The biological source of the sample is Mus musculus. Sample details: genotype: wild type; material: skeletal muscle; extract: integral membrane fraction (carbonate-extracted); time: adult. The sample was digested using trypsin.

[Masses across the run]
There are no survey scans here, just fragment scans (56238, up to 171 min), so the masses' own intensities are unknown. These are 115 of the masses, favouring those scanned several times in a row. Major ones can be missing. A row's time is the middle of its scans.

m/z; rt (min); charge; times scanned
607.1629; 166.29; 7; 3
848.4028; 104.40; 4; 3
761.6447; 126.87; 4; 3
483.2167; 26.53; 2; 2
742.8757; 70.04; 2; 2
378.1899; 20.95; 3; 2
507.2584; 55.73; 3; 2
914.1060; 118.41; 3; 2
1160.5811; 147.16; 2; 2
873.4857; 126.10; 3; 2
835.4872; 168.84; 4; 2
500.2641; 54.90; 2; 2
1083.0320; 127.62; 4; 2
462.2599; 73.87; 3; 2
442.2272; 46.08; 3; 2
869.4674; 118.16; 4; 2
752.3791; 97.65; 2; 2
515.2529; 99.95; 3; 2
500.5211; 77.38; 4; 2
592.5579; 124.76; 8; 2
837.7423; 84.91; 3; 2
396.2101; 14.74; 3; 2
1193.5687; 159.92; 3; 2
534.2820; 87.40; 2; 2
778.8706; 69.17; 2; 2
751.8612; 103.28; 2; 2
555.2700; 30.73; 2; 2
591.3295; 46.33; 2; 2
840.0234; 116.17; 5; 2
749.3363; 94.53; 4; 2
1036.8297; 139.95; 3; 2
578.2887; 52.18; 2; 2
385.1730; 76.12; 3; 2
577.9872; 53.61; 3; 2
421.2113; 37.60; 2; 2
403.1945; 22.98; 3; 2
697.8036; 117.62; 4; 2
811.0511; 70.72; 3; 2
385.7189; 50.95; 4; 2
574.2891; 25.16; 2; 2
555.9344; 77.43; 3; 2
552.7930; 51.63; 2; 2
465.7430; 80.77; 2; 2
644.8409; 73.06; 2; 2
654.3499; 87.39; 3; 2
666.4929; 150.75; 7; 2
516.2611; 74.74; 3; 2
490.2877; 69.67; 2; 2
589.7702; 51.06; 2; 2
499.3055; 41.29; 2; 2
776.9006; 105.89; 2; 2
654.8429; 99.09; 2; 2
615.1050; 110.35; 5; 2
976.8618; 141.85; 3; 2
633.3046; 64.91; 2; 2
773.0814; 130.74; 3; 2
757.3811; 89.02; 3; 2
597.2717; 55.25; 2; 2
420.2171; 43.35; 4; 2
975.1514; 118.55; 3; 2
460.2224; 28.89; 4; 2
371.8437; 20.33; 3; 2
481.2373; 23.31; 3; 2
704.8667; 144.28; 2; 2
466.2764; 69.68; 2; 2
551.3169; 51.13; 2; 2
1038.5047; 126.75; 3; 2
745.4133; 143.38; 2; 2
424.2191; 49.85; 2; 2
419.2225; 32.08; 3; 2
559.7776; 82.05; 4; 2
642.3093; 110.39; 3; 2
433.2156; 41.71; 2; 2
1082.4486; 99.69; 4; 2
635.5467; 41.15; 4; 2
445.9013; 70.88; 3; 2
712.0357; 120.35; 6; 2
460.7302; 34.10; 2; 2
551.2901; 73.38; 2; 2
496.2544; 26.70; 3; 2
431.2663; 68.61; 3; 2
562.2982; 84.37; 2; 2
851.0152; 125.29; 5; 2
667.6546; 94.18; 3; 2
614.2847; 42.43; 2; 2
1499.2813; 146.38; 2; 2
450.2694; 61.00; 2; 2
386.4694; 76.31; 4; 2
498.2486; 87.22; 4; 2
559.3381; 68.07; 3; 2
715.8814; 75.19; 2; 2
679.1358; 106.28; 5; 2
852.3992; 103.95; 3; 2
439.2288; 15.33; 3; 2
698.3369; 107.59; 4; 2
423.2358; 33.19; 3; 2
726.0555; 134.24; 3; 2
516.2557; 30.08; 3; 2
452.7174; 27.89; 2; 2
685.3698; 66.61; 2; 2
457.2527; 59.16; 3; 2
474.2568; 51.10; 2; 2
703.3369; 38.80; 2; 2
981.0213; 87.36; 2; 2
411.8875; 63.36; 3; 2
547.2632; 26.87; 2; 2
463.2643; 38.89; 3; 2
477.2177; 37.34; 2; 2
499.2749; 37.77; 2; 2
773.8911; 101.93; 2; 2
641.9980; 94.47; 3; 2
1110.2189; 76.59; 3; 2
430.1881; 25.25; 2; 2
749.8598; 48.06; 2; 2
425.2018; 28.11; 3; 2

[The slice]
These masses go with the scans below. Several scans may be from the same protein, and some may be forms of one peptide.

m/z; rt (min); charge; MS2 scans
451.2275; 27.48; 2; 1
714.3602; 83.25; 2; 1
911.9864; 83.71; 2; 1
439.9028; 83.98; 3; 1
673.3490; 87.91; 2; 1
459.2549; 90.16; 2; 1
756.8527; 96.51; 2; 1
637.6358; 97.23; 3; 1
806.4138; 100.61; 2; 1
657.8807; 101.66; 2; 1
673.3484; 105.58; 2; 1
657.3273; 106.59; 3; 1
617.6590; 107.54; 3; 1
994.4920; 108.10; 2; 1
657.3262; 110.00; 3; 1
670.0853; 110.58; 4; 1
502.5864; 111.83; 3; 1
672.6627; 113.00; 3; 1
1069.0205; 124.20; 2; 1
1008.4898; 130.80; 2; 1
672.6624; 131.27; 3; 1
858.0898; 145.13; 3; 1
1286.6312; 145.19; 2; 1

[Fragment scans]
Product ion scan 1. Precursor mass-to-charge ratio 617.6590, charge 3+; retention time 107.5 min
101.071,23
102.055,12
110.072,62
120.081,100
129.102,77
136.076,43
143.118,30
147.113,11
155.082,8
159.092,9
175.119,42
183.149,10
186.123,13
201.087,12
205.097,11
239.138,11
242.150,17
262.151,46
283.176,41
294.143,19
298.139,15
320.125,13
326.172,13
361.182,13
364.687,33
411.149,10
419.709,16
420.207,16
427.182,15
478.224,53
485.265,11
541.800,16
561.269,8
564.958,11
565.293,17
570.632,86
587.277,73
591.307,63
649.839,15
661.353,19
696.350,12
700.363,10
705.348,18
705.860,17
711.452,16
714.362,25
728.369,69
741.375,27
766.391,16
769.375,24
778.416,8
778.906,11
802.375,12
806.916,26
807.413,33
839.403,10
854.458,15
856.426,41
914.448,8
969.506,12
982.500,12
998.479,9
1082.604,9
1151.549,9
Top hit: (+27.99)-IPGKETDLLQHLSESR
Reliability: probable
Also possible: none
Explained peaks: 570.632 y_15+++ | 728.369 y_6 | 591.307 y_5 | 110.072 immonium H | 478.224 y_4 | 262.151 y_2 | 175.119 y_1 | 283.176 int(PGK) | 856.426 y_7 | 807.413 y_14++ 13C | 364.687 y_6++ | 741.375 a_7 | 806.916 y_14++ | 714.362 y_12++ | 769.375 b_7 | 101.071 immonium Q | 705.348 y_12-H2O++ | 242.150 int(LQ) | 541.800 y_9++ | 419.709 y_7-H2O++ | 420.207 y_7-NH3++ | 649.839 y_11++ | 186.123 int(GK) | 102.055 immonium E | 969.506 y_8 | 485.265 y_8++ | 239.138 b_2 | 839.403 y_7-NH3 | 1082.604 y_9 | 155.082 int(PG) | 778.416 y_13++

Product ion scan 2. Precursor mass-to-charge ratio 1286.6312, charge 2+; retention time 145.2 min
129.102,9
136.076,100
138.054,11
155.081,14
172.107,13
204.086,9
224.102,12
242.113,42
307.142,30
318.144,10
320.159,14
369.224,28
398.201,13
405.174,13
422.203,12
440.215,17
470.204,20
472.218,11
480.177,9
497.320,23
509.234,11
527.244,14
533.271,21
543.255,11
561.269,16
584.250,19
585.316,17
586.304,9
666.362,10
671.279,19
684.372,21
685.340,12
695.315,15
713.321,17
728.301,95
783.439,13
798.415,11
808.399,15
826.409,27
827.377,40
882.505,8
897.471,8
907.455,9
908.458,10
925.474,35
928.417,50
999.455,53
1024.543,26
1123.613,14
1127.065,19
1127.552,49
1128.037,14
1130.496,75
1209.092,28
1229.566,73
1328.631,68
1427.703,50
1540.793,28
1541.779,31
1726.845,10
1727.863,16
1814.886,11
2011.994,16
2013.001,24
Top hit: GVYPGSPTSWLVVVMATVGSNYC(+57.02)K
Reliability: confident
Also possible: none
Explained peaks: 136.076 immonium Y | 728.301 y_6 | 1130.496 y_10 | 1229.566 y_11 | 1328.631 y_12 | 999.455 y_9 | 1427.703 y_13 | 928.417 y_8 | 1127.552 b_11-H2O | 242.113 int(PGS) | 827.377 y_7 | 307.142 y_2 | 1540.793 y_14 | 2013.001 y_18 13C | 684.372 int(PTSWLV) | 533.271 a_6 | 470.204 y_3 | 671.279 y_5 | 1127.065 y_21++ | 584.250 y_4 | 440.215 int(PGSPT) | 2011.994 y_18 | 561.269 b_6 | 1727.863 b_17-H2O | 155.081 int(PG) | 527.244 int(PGSPTS) | 320.159 b_3 | 405.174 int(YPGS) | 224.102 int(PGS-H2O) | 543.255 b_6-H2O | 472.218 int(PTSW) | 1726.845 y_15 | 318.144 int(YPG) | 907.455 y_16++ | 129.102 a_2

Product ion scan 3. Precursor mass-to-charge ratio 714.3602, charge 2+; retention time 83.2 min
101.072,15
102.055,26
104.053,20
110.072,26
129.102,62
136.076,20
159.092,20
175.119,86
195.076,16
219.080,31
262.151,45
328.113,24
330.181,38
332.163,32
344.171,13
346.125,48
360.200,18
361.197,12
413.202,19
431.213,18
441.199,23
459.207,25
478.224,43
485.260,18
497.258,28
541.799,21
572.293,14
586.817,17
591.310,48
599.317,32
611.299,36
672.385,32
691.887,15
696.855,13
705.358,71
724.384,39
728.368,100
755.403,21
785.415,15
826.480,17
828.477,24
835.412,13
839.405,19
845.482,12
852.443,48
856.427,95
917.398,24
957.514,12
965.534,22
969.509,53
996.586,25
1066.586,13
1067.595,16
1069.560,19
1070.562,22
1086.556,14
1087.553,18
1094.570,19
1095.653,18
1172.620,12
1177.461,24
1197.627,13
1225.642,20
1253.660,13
Compared with scan 1, this peptide measures about 423.25 Da lighter. Shared peaks include scan 1's y_2, y_4, y_5, y_6, y_7, y_8, y_8++ and y_9++. Moved by the same mass: scan 1's b_7 to 346.125 (b_3 here).
Top hit: ETDLLQHLSESR
Reliability: confident
Also possible: none
Explained peaks: 728.368 y_6 | 856.427 y_7 | 175.119 y_1 | 705.358 precursor-H2O++ | 969.509 y_8 | 591.310 y_5 | 346.125 b_3 | 262.151 y_2 | 478.224 y_4 | 599.317 y_10++ | 102.055 a_1 | 110.072 immonium H | 459.207 b_4 | 328.113 b_3-H2O | 441.199 b_4-H2O | 541.799 y_9++ | 839.405 y_7-NH3 | 431.213 a_4 | 485.260 y_8++ | 101.072 immonium Q | 572.293 b_5 | 1197.627 y_10
Probably co-isolated: KMEGDLNEMEIQLNHANR (3+, m/z 714.67): 360.200 y_3 | 497.258 y_4 | 611.299 y_5 | 724.384 y_6 | 852.443 y_7 | 917.398 b_8 | 965.534 y_8 | 1094.570 y_9

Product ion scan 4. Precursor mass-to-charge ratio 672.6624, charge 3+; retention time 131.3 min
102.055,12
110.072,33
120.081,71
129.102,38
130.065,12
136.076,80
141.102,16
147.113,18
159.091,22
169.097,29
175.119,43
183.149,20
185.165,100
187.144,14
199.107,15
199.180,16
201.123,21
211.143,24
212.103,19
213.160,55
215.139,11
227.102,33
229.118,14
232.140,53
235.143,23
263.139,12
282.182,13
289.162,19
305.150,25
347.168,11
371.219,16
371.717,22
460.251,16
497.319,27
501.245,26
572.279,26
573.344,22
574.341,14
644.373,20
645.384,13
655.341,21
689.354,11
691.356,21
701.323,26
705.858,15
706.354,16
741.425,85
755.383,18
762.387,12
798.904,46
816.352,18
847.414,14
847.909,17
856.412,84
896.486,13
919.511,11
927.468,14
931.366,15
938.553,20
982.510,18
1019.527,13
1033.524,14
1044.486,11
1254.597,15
Top hit: (+27.99)-YLDSVRPLLDDEAYYR
Reliability: probable
Also possible: none
Explained peaks: 856.412 y_14++ | 136.076 immonium Y | 798.904 y_13++ | 175.119 y_1 | 572.279 y_4 | 501.245 y_3 | 701.323 y_5 | 305.150 b_2 | 755.383 y_12++ | 816.352 y_6 | 847.909 y_14-NH3++ | 706.354 y_11++ 13C | 1254.597 y_10 | 931.366 y_7 | 705.858 y_11++ | 847.414 y_14-H2O++ | 102.055 immonium E | 762.387 b_6

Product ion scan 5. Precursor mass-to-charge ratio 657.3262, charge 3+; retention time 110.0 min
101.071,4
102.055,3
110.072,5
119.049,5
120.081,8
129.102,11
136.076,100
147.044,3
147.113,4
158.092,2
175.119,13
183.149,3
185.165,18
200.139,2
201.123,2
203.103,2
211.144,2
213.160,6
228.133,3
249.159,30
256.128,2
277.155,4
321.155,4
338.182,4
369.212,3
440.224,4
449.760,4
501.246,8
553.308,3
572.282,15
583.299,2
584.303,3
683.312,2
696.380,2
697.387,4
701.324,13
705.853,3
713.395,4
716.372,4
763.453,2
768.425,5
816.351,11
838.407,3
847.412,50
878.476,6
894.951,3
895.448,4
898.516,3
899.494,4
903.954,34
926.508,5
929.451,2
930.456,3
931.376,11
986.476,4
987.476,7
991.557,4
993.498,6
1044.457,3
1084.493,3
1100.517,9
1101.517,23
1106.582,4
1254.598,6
Against scan 4, this peptide measures about 46.01 Da lighter. The peaks in common include scan 4's y_1, y_3, y_4, y_5, y_6, y_7, y_10 and y_11++. Moved by the same mass: that scan's b_6 to 716.372.
Top hit: YLD(-18.01)SVRPLLDDEAYYR
Reliability: likely
Also possible: YLDS(-18.01)VRPLLDDEAYYR (unlikely)
Explained peaks (top candidate): 136.076 immonium Y | 847.412 y_14++ | 903.954 y_15++ | 249.159 a_2 | 572.282 y_4 | 701.324 y_5 | 175.119 y_1 | 931.376 y_7 | 816.351 y_6 | 501.246 y_3 | 1254.598 y_10 | 926.508 b_8 | 440.224 int(D(-18.01)SVR) | 338.182 y_2 | 321.155 y_2-NH3 | 277.155 b_2 | 895.448 y_15-NH3++ | 716.372 b_6 | 838.407 y_14-H2O++ | 183.149 int(PL-CO) | 705.853 y_11++ | 1044.457 y_8 | 102.055 immonium E | 898.516 a_8 | 894.951 y_15-H2O++ | 211.144 int(PL) | 158.092 y_1-NH3 | 683.312 y_5-H2O

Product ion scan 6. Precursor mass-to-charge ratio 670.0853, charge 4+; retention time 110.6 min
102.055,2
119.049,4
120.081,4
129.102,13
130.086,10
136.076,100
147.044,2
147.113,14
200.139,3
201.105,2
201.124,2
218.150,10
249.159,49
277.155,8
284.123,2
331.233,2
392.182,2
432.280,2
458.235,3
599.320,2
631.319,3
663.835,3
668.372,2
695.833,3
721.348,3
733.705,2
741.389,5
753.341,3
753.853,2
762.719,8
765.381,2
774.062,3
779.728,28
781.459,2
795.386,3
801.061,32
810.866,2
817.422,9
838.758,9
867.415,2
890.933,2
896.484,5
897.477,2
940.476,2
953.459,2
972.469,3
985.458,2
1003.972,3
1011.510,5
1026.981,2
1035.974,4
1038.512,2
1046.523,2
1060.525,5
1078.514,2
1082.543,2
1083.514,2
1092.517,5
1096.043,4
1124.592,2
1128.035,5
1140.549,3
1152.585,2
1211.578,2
Top hit: YLDSVRPLLDDEAYYRM(+15.99)ETLAK
Reliability: confident
Also possible: none
Explained peaks: 136.076 immonium Y | 249.159 a_2 | 801.061 y_20+++ | 147.113 y_1 | 129.102 y_1-H2O | 218.150 y_2 | 130.086 y_1-NH3 | 838.758 y_21+++ | 762.719 y_19+++ | 277.155 b_2 | 695.833 y_11++ | 972.469 y_16++ | 631.319 y_10++ | 200.139 y_2-H2O | 721.348 y_12-CH4SO++ | 663.835 y_11-CH4SO++ | 458.235 int(DSVR) | 753.341 y_12++ | 102.055 immonium E | 432.280 y_4 | 940.476 y_16-CH4SO++ | 392.182 b_3 | 810.866 y_13++ | 331.233 y_3 | 867.415 y_14++ | 733.705 y_18+++ | 201.124 y_2-NH3 | 599.320 y_10-CH4SO++

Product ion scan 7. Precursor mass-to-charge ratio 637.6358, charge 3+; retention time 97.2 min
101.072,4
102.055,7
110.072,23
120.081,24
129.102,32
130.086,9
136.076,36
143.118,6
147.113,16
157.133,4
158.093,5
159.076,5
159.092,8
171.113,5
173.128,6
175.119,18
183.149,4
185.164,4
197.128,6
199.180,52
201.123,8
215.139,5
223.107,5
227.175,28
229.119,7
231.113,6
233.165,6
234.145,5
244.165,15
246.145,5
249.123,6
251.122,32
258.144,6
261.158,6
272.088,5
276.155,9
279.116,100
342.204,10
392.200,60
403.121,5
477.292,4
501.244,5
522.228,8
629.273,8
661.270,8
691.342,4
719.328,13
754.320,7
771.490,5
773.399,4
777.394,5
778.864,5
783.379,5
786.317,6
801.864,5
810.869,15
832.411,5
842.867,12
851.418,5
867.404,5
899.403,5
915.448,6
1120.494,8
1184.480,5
Top hit: LLLSYHGWM(+15.99)FEM(+15.99)HSK
Reliability: confident
Also possible: none
Explained peaks: 199.180 a_2 | 136.076 immonium Y | 129.102 y_1-H2O | 227.175 b_2 | 120.081 immonium F | 110.072 immonium H | 147.113 y_1 | 810.869 y_13-CH4SO++ | 842.867 y_13++ | 130.086 y_1-NH3 | 661.270 y_10++ | 629.273 y_5-H2O | 159.092 immonium W | 754.320 y_12-CH4SO++ | 102.055 immonium E | 786.317 y_12++ | 234.145 y_2 | 501.244 int(LSYH) | 867.404 y_14-CH4SO++ | 1184.480 y_9 | 899.403 y_14++

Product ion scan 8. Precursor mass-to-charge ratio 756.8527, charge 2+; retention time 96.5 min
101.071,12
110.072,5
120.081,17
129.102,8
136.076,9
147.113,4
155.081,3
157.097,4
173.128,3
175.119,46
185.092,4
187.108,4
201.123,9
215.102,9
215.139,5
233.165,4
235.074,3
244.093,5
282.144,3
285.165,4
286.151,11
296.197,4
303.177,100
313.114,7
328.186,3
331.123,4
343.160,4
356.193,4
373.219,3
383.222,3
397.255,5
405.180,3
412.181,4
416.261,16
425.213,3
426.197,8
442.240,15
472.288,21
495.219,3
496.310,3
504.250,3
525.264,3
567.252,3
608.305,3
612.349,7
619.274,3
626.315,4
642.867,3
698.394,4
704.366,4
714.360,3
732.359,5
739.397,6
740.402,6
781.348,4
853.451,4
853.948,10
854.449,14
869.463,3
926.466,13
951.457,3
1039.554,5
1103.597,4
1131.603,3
Top hit: VDISM(+15.99)GLVDC(+47.98)IQR
Reliability: probable
Also possible: none
Explained peaks: 303.177 y_2 | 175.119 y_1 | 416.261 y_3 | 101.071 immonium Q | 286.151 y_2-NH3 | 201.123 int(IS) | 215.102 b_2 | 732.359 b_7 | 781.348 y_6 | 285.165 y_2-H2O | 187.108 a_2 | 704.366 a_7 | 619.274 b_6 | 405.180 int(ISM(+15.99)G) | 567.252 y_4 | 235.074 int(SM(+15.99)) | 951.457 y_8 | 173.128 int(IS-CO) | 328.186 b_3

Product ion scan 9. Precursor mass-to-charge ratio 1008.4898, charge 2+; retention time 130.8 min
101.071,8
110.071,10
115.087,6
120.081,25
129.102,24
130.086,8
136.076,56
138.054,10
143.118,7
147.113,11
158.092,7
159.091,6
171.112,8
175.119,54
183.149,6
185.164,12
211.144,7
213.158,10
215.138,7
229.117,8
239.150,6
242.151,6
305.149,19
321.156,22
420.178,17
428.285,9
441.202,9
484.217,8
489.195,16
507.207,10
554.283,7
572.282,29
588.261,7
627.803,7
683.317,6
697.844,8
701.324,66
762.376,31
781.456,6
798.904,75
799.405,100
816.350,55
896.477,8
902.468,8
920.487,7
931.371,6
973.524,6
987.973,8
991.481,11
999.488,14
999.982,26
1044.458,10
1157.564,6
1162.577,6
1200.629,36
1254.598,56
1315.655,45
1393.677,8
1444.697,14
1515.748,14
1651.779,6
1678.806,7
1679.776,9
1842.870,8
Same neutral mass as scan 4, in a different charge state and at about the same time. Recurring here: scan 4's b_6, y_1, y_4, y_5, y_6, y_7, y_10 and y_13++.
Top hit: (+27.99)-YLDSVRPLLDDEAYYR
Reliability: probable
Also possible: none
Explained peaks: 799.405 y_13++ 13C | 798.904 y_13++ | 701.324 y_5 | 136.076 immonium Y | 1254.598 y_10 | 816.350 y_6 | 175.119 y_1 | 1315.655 b_11 | 1200.629 b_10 | 762.376 b_6 | 572.282 y_4 | 999.982 precursor-NH3++ | 321.156 y_2-NH3 | 305.149 b_2 | 420.178 b_3 | 489.195 b_4-H2O | 1444.697 b_12 | 999.488 precursor-H2O++ | 1515.748 b_13 | 507.207 b_4 | 1044.458 y_8 | 484.217 y_3-NH3 | 1393.677 y_11-NH3 | 229.117 int(LD) | 554.283 int(PLLDD) | 158.092 y_1-NH3 | 588.261 b_5-H2O | 1678.806 b_14 | 627.803 y_10++ | 211.144 int(PL) | 931.371 y_7 | 183.149 int(PL-CO) | 1157.564 y_9 | 683.317 y_5-H2O

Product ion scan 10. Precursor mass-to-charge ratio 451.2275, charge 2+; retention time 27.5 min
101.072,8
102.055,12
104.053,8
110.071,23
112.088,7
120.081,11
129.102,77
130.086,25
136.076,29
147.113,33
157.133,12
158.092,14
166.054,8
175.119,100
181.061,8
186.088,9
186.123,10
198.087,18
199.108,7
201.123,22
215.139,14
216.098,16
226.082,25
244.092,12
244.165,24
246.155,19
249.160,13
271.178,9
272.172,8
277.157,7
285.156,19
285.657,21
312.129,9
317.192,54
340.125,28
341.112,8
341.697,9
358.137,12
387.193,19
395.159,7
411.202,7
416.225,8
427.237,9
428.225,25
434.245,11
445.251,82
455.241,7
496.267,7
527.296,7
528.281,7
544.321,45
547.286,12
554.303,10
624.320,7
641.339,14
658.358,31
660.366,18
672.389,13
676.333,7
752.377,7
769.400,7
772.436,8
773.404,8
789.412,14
Top hit: (+27.99)-NTNVQAAR
Reliability: probable
Also possible: none
Explained peaks: 175.119 y_1 | 445.251 y_4 | 317.192 y_3 | 544.321 y_5 | 658.358 y_6 | 340.125 b_3-H2O | 428.225 y_4-NH3 | 226.082 b_2-H2O | 246.155 y_2 | 216.098 a_2 | 641.339 y_6-NH3 | 158.092 y_1-NH3 | 358.137 b_3 | 244.092 b_2 | 427.237 y_4-H2O | 101.072 immonium Q | 341.112 b_3-NH3 | 527.296 y_5-NH3 | 112.088 immonium R-NH3

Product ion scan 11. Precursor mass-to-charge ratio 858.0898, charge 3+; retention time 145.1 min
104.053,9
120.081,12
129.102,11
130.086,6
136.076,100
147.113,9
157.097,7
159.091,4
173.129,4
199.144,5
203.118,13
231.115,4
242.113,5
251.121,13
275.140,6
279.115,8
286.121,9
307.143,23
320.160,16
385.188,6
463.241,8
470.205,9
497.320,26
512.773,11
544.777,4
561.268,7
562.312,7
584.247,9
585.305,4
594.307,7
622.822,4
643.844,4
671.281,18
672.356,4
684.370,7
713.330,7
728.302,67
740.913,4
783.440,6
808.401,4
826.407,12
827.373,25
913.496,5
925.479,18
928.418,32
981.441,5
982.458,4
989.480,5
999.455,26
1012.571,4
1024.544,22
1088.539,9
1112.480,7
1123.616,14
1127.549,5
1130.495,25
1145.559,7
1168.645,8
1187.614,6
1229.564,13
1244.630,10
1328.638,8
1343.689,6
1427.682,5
The same neutral mass as scan 2, at another charge and at about the same time. Shared peaks include scan 2's y_5, y_6, y_7, y_8, y_9, y_10, y_11 and y_12.
Top hit: GVYPGSPTSWLVVVMATVGSNYC(+57.02)K
Reliability: confident
Also possible: none
Explained peaks: 136.076 immonium Y | 728.302 y_6 | 928.418 y_8 | 999.455 y_9 | 827.373 y_7 | 1130.495 y_10 | 307.143 y_2 | 671.281 y_5 | 320.160 b_3 | 1229.564 y_11 | 129.102 a_2 | 1244.630 b_12 | 147.113 y_1 | 470.205 y_3 | 104.053 immonium M | 584.247 y_4 | 1328.638 y_12 | 1145.559 b_11 | 157.097 b_2 | 684.370 int(PTSWLV) | 561.268 b_6 | 1112.480 y_10-H2O | 1343.689 b_13 | 130.086 y_1-NH3 | 1127.549 b_11-H2O | 981.441 y_9-H2O | 199.144 int(VV) | 242.113 int(PGS) | 585.305 int(PTSWL) | 159.091 immonium W | 231.115 int(VM)

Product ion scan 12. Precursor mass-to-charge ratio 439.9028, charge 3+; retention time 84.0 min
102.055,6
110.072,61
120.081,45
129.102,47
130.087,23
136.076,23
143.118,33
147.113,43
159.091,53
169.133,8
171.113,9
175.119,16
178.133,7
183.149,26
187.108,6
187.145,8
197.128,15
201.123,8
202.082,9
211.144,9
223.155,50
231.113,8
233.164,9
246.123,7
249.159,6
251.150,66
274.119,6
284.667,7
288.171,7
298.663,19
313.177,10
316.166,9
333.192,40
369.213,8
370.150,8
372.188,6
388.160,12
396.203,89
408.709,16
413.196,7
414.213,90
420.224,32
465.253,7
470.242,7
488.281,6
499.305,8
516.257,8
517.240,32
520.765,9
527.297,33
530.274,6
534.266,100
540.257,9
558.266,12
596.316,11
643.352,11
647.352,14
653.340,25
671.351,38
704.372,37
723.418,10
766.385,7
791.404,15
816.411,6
Top hit: HIYLSGINSWK
Reliability: confident
Also possible: none
Explained peaks: 534.266 y_4 | 414.213 b_3 | 396.203 y_7++ | 251.150 b_2 | 110.072 immonium H | 159.091 immonium W | 223.155 a_2 | 129.102 y_1-H2O | 147.113 y_1 | 333.192 y_2 | 671.351 b_6 | 704.372 y_6 | 527.297 b_4 | 143.118 int(GI-CO) | 420.224 y_3 | 517.240 y_4-NH3 | 653.340 b_6-H2O | 130.087 y_1-NH3 | 136.076 immonium Y | 298.663 b_5-H2O++ | 791.404 y_7 | 647.352 y_5 | 388.160 int(NSW) | 643.352 a_6 | 596.316 b_5-H2O | 202.082 int(NS) | 171.113 int(GI) | 316.166 y_2-NH3 | 516.257 y_4-H2O | 499.305 a_4 | 370.150 int(NSW-H2O) | 201.123 int(LS) | 246.123 int(SW-CO) | 274.119 int(SW) | 372.188 int(SGIN)

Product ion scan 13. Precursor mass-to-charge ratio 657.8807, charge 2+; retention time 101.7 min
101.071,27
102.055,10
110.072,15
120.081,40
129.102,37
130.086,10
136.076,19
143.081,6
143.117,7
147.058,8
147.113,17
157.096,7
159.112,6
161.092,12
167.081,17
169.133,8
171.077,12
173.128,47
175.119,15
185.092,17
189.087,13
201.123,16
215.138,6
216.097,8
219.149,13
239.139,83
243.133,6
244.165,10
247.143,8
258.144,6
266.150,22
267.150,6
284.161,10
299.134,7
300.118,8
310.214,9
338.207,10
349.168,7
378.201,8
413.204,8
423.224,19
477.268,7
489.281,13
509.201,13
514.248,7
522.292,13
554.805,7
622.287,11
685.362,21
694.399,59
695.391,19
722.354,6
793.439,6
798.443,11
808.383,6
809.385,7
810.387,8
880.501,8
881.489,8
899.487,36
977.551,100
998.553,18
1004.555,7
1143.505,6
Top hit: (+27.99)-LPVPSVPATIHR
Reliability: likely
Also possible: none
Explained peaks: 977.551 y_9 | 239.139 b_2 | 694.399 y_6 | 266.150 int(VPS-H2O) | 110.072 immonium H | 175.119 y_1 | 489.281 y_9++ | 522.292 b_5 | 338.207 b_3 | 284.161 int(VPS) | 310.214 a_3 | 880.501 y_8

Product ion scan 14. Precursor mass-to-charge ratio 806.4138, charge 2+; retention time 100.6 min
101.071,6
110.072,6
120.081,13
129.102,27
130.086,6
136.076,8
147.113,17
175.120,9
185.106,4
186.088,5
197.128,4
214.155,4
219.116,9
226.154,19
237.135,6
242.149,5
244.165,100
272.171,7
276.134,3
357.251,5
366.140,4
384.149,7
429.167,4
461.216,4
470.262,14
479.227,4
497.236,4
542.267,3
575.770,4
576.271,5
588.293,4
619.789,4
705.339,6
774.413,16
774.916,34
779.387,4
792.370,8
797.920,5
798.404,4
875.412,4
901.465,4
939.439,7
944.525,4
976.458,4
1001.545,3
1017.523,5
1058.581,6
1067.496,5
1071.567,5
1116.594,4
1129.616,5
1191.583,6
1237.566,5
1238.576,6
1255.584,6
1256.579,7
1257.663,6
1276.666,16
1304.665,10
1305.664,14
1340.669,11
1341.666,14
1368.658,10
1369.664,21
Top hit: (+27.99)-RPM(+15.99)LYSFQTSLPK
Reliability: likely
Also possible: (+27.99)-RP(+15.99)MLYSFQTSLPK (unlikely)
Explained peaks (top candidate): 244.165 y_2 | 129.102 y_1-H2O | 226.154 y_2-H2O | 147.113 y_1 | 774.413 precursor-CH4SO++ | 1305.664 b_11-CH4SO 13C | 1341.666 a_11 13C | 120.081 immonium F | 1340.669 a_11 | 1304.665 b_11-CH4SO | 1368.658 b_11 | 136.076 immonium Y | 792.370 b_6 | 1256.579 b_10 13C | 939.439 b_7 | 1255.584 b_10 | 1191.583 b_10-CH4SO | 130.086 y_1-NH3 | 101.071 immonium Q | 705.339 b_5 | 1238.576 b_10-H2O 13C | 576.271 b_9-H2O++ 13C | 357.251 y_3 | 1237.566 b_10-H2O | 1067.496 b_8 | 575.770 b_9-H2O++ | 185.106 b_1 | 461.216 b_7-H2O++

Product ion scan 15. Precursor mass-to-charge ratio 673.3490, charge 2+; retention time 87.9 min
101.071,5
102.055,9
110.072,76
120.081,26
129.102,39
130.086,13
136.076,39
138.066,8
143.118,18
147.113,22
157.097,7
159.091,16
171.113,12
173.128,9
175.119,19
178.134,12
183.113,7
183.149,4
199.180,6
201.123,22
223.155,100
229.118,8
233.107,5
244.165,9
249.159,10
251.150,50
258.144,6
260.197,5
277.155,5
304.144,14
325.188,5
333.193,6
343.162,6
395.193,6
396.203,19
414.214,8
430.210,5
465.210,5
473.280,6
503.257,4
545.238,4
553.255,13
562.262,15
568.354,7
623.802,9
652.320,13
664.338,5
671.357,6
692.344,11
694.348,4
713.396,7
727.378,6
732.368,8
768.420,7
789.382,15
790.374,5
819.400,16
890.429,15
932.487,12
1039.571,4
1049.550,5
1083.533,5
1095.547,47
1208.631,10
Compared with scan 12, the neutral mass is about 28.00 Da heavier. Recurring here: that scan's b_2, b_3, b_6, y_1 and y_2. Moved by the same mass: scan 12's y_4 to 562.262, y_6 to 732.368, y_7 to 819.400.
Top hit: HIYLSGINS(+27.99)WK
Reliability: probable
Also possible: none
Explained peaks: 223.155 a_2 | 110.072 immonium H | 251.150 b_2 | 1095.547 y_9 | 136.076 immonium Y | 129.102 y_1-H2O | 147.113 y_1 | 201.123 int(LS) | 396.203 b_3-H2O | 143.118 int(GI-CO) | 159.091 immonium W | 819.400 y_7 | 562.262 y_4 | 130.086 y_1-NH3 | 932.487 y_8 | 171.113 int(GI) | 249.159 int(IY-CO) | 1208.631 y_10 | 173.128 int(LS-CO) | 414.214 b_3 | 732.368 y_6 | 183.113 int(LS-H2O) | 343.162 int(INS(+27.99)) | 671.357 b_6 | 258.144 int(LSG) | 333.193 y_2 | 277.155 int(IY) | 664.338 precursor-H2O++ | 430.210 y_3-H2O | 545.238 y_4-NH3

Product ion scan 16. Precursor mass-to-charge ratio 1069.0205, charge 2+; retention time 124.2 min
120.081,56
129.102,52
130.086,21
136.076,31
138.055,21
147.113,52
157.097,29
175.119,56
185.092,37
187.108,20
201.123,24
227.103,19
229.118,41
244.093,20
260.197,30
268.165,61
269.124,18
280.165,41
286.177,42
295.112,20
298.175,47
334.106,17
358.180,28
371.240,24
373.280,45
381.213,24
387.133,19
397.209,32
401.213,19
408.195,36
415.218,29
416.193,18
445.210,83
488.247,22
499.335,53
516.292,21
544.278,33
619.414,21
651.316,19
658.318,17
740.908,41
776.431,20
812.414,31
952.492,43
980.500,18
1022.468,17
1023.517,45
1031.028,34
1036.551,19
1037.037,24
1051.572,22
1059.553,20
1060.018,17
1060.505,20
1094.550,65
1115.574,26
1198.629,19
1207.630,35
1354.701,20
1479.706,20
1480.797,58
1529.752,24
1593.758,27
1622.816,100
Top hit: SPLM(+15.99)VNSNYYAM(+15.99)DFVLIK
Reliability: confident
Also possible: none
Explained peaks: 445.210 b_4 | 120.081 immonium F | 129.102 y_1-H2O | 147.113 y_1 | 298.175 b_3 | 373.280 y_3 | 280.165 b_3-H2O | 185.092 b_2 | 544.278 b_5 | 136.076 immonium Y | 260.197 y_2 | 157.097 a_2 | 358.180 int(PLM(+15.99)) | 1593.758 y_13 | 1115.574 y_9 | 1529.752 y_13-CH4SO | 381.213 b_4-CH4SO | 619.414 y_5 | 130.086 y_1-NH3 | 1060.505 precursor-NH3++ | 1479.706 y_12 | 334.106 int(AM(+15.99)D) | 658.318 b_6 | 1022.468 b_9 | 1060.018 precursor-H2O++

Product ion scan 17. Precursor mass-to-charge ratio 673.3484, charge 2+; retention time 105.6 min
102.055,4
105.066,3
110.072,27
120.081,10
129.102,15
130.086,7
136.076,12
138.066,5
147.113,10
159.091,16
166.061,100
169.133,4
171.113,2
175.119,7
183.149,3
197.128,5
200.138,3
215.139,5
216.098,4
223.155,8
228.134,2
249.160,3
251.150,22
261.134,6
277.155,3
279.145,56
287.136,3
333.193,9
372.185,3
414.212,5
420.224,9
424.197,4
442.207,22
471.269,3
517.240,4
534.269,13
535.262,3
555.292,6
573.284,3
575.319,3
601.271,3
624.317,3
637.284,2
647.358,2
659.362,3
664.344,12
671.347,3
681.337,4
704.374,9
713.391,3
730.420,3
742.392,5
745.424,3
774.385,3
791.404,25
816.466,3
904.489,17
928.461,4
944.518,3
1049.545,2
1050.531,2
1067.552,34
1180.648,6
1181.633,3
Relative to scan 12, the neutral mass is about 28.00 Da heavier. The peaks in common include that scan's y_1, y_2, y_3, y_4, y_6 and y_7. Moved by the same mass: scan 12's b_2 to 279.145, b_3 to 442.207, b_4 to 555.292.
Top hit: (+27.99)-HIYLSGINSWK
Reliability: probable
Also possible: none
Explained peaks: 166.061 b_1 | 279.145 b_2 | 1067.552 y_9 | 110.072 immonium H | 791.404 y_7 | 442.207 b_3 | 251.150 a_2 | 904.489 y_8 | 159.091 immonium W | 129.102 y_1-H2O | 534.269 y_4 | 136.076 immonium Y | 664.344 precursor-H2O++ | 147.113 y_1 | 333.193 y_2 | 420.224 y_3 | 704.374 y_6 | 130.086 y_1-NH3 | 555.292 b_4 | 261.134 b_2-H2O | 138.066 a_1 | 414.212 a_3 | 681.337 b_6-H2O | 517.240 y_4-NH3 | 424.197 b_3-H2O | 774.385 y_7-NH3 | 200.138 int(IN-CO) | 372.185 int(SGIN) | 624.317 b_5-H2O | 249.160 int(IY-CO) | 277.155 int(IY) | 171.113 int(GI) | 1050.531 y_9-NH3 | 1049.545 y_9-H2O | 228.134 int(IN)

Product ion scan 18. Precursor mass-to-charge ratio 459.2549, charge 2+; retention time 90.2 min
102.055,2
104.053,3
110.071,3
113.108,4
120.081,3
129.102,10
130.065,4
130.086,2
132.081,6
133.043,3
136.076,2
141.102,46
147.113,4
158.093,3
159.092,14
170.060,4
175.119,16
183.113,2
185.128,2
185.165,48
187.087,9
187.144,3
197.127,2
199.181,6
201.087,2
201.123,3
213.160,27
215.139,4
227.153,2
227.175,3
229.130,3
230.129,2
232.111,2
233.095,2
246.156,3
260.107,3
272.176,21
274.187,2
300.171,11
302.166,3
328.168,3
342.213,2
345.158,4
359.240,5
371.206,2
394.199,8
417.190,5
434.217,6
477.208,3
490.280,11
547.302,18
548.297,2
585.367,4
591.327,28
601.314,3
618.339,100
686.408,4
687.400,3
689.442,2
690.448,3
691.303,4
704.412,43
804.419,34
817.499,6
Top hit: IWAIC(+57.02)VR
Reliability: confident
Also possible: none
Explained peaks: 618.339 y_5 | 804.419 y_6 | 272.176 a_2 | 547.302 y_4 | 175.119 y_1 | 159.092 immonium W | 300.171 b_2 | 394.199 y_6-NH3++ | 434.217 y_3 | 417.190 y_3-NH3 | 345.158 int(AIC(+57.02)) | 158.093 y_1-NH3 | 601.314 y_5-NH3 | 133.043 immonium C(cam) | 260.107 int(C(+57.02)V) | 371.206 b_3 | 274.187 y_2 | 185.128 int(AI) | 232.111 int(C(+57.02)V-CO)
Probably co-isolated: VLLTMIAR (2+, m/z 458.79): 213.160 b_2 | 246.156 y_2 | 359.240 y_3 | 490.280 y_4 | 591.327 y_5 | 704.412 y_6 | 817.499 y_7

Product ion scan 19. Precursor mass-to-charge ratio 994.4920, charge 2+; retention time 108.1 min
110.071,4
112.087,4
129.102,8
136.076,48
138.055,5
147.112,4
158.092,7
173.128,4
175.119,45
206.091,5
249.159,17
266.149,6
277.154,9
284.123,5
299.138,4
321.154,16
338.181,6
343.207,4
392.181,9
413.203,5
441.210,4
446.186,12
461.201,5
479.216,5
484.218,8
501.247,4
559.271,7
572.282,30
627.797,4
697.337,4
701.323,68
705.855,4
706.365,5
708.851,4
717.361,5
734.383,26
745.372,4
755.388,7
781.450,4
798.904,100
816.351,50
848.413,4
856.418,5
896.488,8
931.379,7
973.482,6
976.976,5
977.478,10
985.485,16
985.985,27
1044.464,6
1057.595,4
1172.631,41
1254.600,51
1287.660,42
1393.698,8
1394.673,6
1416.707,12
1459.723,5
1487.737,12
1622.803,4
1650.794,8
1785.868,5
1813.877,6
Against scan 9, this peptide measures about 28.00 Da lighter. The peaks in common include that scan's y_4, y_5, y_6, y_7, y_8, y_10, y_10++ and y_13++. Shifted by that mass: that scan's b_2 to 277.154, b_3 to 392.181, b_4 to 479.216, b_6 to 734.383, b_10 to 1172.631.
Top hit: YLDSVRPLLDDEAYYR
Reliability: confident
Also possible: none
Explained peaks: 798.904 y_13++ | 701.323 y_5 | 1254.600 y_10 | 816.351 y_6 | 136.076 immonium Y | 175.119 y_1 | 1287.660 b_11 | 1172.631 b_10 | 572.282 y_4 | 985.985 precursor-NH3++ | 734.383 b_6 | 249.159 a_2 | 985.485 precursor-H2O++ | 321.154 y_2-NH3 | 1416.707 b_12 | 1487.737 b_13 | 392.181 b_3 | 277.154 b_2 | 1650.794 b_14 | 484.218 y_3-NH3 | 931.379 y_7 | 158.092 y_1-NH3 | 755.388 y_12++ | 1813.877 b_15 | 1044.464 y_8 | 338.181 y_2 | 856.418 y_14++ | 717.361 b_6-NH3 | 1785.868 a_15 | 461.201 b_4-H2O | 479.216 b_4 | 627.797 y_10++ | 1057.595 b_9 | 697.337 y_11-NH3++ | 343.207 int(SVR) | 708.851 b_12++ | 112.087 immonium R-NH3 | 1622.803 a_14 | 705.855 y_11++ | 501.247 y_3

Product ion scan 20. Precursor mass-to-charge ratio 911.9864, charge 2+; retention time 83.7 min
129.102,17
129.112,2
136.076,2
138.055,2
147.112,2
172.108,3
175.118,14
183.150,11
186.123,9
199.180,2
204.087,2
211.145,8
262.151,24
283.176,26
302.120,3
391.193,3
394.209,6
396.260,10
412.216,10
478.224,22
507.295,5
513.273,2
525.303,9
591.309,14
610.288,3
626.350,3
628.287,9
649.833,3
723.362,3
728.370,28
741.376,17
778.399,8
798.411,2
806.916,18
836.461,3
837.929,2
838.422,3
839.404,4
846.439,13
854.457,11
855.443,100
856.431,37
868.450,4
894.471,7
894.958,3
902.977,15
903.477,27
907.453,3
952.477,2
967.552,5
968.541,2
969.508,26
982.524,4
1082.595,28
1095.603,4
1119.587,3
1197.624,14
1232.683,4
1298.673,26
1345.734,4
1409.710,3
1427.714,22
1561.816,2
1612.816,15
Against scan 1, the neutral mass is about 28.00 Da lighter. Shared peaks include that scan's y_5, y_6, y_7, y_8, y_9, y_11++, y_13++ and y_14++. Shifted by that mass: that scan's b_2 to 211.145, b_7 to 741.376.
Top hit: IPGKETDLLQHLSESR
Reliability: confident
Also possible: none
Explained peaks: 855.443 y_15++ | 856.431 y_7 | 1082.595 y_9 | 728.370 y_6 | 903.477 precursor-NH3++ | 283.176 int(PGK) | 1298.673 y_11 | 969.508 y_8 | 262.151 y_2 | 1427.714 y_12 | 478.224 y_4 | 806.916 y_14++ | 741.376 b_7 | 1612.816 y_14 | 902.977 precursor-H2O++ | 591.309 y_5 | 175.118 y_1 | 1197.624 y_10 | 846.439 y_15-H2O++ | 854.457 b_8 | 183.150 a_2 | 396.260 b_4 | 412.216 int(PGKE) | 186.123 int(GK) | 525.303 b_5 | 211.145 b_2 | 778.399 y_13++ | 507.295 b_5-H2O | 967.552 b_9 | 1095.603 b_10 | 1345.734 b_12 | 839.404 y_7-NH3 | 723.362 b_7-H2O | 391.193 y_3 | 838.422 y_7-H2O | 626.350 b_6 | 1409.710 y_12-H2O | 649.833 y_11++ | 836.461 b_8-H2O | 798.411 y_14-NH3++ | 1561.816 b_14 | 952.477 y_8-NH3 | 129.112 immonium R

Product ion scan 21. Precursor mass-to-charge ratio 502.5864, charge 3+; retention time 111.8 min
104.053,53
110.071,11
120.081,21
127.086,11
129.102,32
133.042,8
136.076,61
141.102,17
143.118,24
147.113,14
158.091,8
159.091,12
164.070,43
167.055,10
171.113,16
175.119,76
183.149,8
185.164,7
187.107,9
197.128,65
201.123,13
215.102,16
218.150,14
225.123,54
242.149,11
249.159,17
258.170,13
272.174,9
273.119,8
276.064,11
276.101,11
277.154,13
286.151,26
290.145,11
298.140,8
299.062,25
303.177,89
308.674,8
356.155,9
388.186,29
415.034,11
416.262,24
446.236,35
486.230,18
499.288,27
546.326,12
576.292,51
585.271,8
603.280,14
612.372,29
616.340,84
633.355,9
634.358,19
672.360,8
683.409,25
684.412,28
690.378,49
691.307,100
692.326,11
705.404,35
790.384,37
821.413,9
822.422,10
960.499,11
Against scan 8, this peptide measures about 6.95 Da lighter. The peaks in common include scan 8's b_2, y_1, y_2 and y_3.
Top hit: VDISMGLVDC(+57.02)IQR
Reliability: confident
Also possible: none
Explained peaks: 303.177 y_2 | 175.119 y_1 | 104.053 immonium M | 576.292 y_4 | 790.384 y_6 | 286.151 y_2-NH3 | 416.262 y_3 | 215.102 b_2 | 603.280 b_6 | 276.101 int(SMG) | 960.499 y_8 | 187.107 a_2 | 158.091 y_1-NH3 | 133.042 immonium C(cam) | 585.271 b_6-H2O
Probably co-isolated: KAEIGIAMGSGTAVAK (3+, m/z 501.94): 147.113 y_1 | 218.150 y_2 | 499.288 b_5 | 546.326 y_6 | 612.372 b_6 | 633.355 y_7 | 683.409 b_7 | 690.378 y_8 | 821.413 y_9

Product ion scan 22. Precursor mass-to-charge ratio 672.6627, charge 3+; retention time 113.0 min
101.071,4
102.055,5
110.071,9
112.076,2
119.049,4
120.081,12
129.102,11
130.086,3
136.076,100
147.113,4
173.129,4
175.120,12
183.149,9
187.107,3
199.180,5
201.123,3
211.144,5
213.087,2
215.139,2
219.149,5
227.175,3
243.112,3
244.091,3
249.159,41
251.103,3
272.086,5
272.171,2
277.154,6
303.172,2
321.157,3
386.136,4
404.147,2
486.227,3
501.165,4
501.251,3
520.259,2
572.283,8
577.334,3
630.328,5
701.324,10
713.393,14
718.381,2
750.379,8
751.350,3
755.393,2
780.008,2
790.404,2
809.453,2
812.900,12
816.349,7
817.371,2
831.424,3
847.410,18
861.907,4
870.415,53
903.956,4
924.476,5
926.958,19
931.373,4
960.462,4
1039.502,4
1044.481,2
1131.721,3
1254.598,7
The same precursor as scan 4, but 18 min earlier. A modification may sit on another residue here, which would move the fragments between the two sites. The peaks in common include that scan's y_1, y_3, y_4, y_5, y_6, y_7, y_10 and y_12++.
Top hit: YLDS(+27.99)VRPLLDDEAYYR
Reliability: probable
Also possible: none
Explained peaks: 136.076 immonium Y | 870.415 y_14++ | 249.159 a_2 | 926.958 y_15++ | 812.900 y_13++ | 175.120 y_1 | 701.324 y_5 | 183.149 int(PL-CO) | 572.283 y_4 | 816.349 y_6 | 1254.598 y_10 | 277.154 b_2 | 199.180 int(LL-CO) | 211.144 int(PL) | 102.055 immonium E | 931.373 y_7 | 861.907 y_14-NH3++ | 486.227 int(DS(+27.99)VR) | 501.251 y_3 | 227.175 int(LL) | 321.157 y_2-NH3 | 755.393 y_12++

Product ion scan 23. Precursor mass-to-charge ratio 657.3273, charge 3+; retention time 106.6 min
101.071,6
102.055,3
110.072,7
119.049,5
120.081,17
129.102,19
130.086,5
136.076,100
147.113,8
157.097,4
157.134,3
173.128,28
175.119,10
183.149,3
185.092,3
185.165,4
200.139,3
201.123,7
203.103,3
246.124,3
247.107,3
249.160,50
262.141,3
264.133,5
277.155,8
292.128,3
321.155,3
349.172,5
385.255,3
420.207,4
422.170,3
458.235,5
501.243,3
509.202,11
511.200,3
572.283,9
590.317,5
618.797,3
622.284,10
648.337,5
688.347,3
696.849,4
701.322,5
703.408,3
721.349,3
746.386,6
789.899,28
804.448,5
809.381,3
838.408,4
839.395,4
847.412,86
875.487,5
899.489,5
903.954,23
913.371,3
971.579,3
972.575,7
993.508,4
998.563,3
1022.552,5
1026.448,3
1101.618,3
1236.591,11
Top hit: YLDSVRPLLD(-18.01)DEAYYR
Reliability: possible
Also possible: YLDSVRPLLDD(-18.01)EAYYR (possible)
Explained peaks (top candidate): 136.076 immonium Y | 847.412 y_14++ | 249.160 a_2 | 789.899 y_13++ | 903.954 y_15++ | 1236.591 y_10 | 175.119 y_1 | 572.283 y_4 | 277.155 b_2 | 746.386 y_12++ | 458.235 int(DSVR) | 701.322 y_5 | 838.408 y_14-H2O++ | 696.849 y_11++ | 321.155 y_2-NH3 | 501.243 y_3 | 102.055 immonium E | 913.371 y_7 | 618.797 y_10++ | 1026.448 y_8

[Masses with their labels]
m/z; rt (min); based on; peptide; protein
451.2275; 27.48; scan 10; (+27.99)-NTNVQAAR; Cpt1b
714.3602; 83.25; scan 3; ETDLLQHLSESR; Cpt1b
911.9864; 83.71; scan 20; IPGKETDLLQHLSESR; Cpt1b
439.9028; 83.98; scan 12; HIYLSGINSWK; Cpt1b
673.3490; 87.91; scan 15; HIYLSGINS(+27.99)WK; Cpt1b
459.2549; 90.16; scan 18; IWAIC(+57.02)VR; Cpt1b
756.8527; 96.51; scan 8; VDISM(+15.99)GLVDC(+47.98)IQR; Cpt1b
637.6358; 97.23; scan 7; LLLSYHGWM(+15.99)FEM(+15.99)HSK; Cpt1b
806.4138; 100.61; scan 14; (+27.99)-RPM(+15.99)LYSFQTSLPK (uncertain); Cpt1b, if the peptide is right
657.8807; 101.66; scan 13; (+27.99)-LPVPSVPATIHR (uncertain); Cpt1b, if the peptide is right
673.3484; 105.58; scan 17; (+27.99)-HIYLSGINSWK; Cpt1b
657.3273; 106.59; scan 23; YLDSVRPLLD(-18.01)DEAYYR (site uncertain); Cpt1b
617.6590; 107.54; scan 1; (+27.99)-IPGKETDLLQHLSESR; Cpt1b
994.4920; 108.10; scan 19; YLDSVRPLLDDEAYYR; Cpt1b
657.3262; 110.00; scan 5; YLD(-18.01)SVRPLLDDEAYYR (site uncertain); Cpt1b
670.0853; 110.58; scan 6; YLDSVRPLLDDEAYYRM(+15.99)ETLAK; Cpt1b
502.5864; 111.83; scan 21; VDISMGLVDC(+57.02)IQR; Cpt1b
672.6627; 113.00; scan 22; YLDS(+27.99)VRPLLDDEAYYR; Cpt1b
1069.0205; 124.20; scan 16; SPLM(+15.99)VNSNYYAM(+15.99)DFVLIK; Cpt1b
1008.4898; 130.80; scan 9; (+27.99)-YLDSVRPLLDDEAYYR; Cpt1b
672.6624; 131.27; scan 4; (+27.99)-YLDSVRPLLDDEAYYR; Cpt1b
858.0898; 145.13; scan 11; GVYPGSPTSWLVVVMATVGSNYC(+57.02)K; Cpt1b
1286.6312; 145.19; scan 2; GVYPGSPTSWLVVVMATVGSNYC(+57.02)K; Cpt1b

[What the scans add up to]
- Scans 1, 2, 3, 4, 5, 6, 7, 8, 9, 10, 11, 12, 15, 16, 17, 18, 19, 20, 21, 22 and 23: 11 peptides of Carnitine O-palmitoyltransferase 1, muscle isoform (Cpt1b, Q924X2). These scans cover residues 30-40, 53-89, 130-144, 151-157, 188-209, 248-273 and 318-333 of its 772 residues. Scans 13 and 14 may belong here too.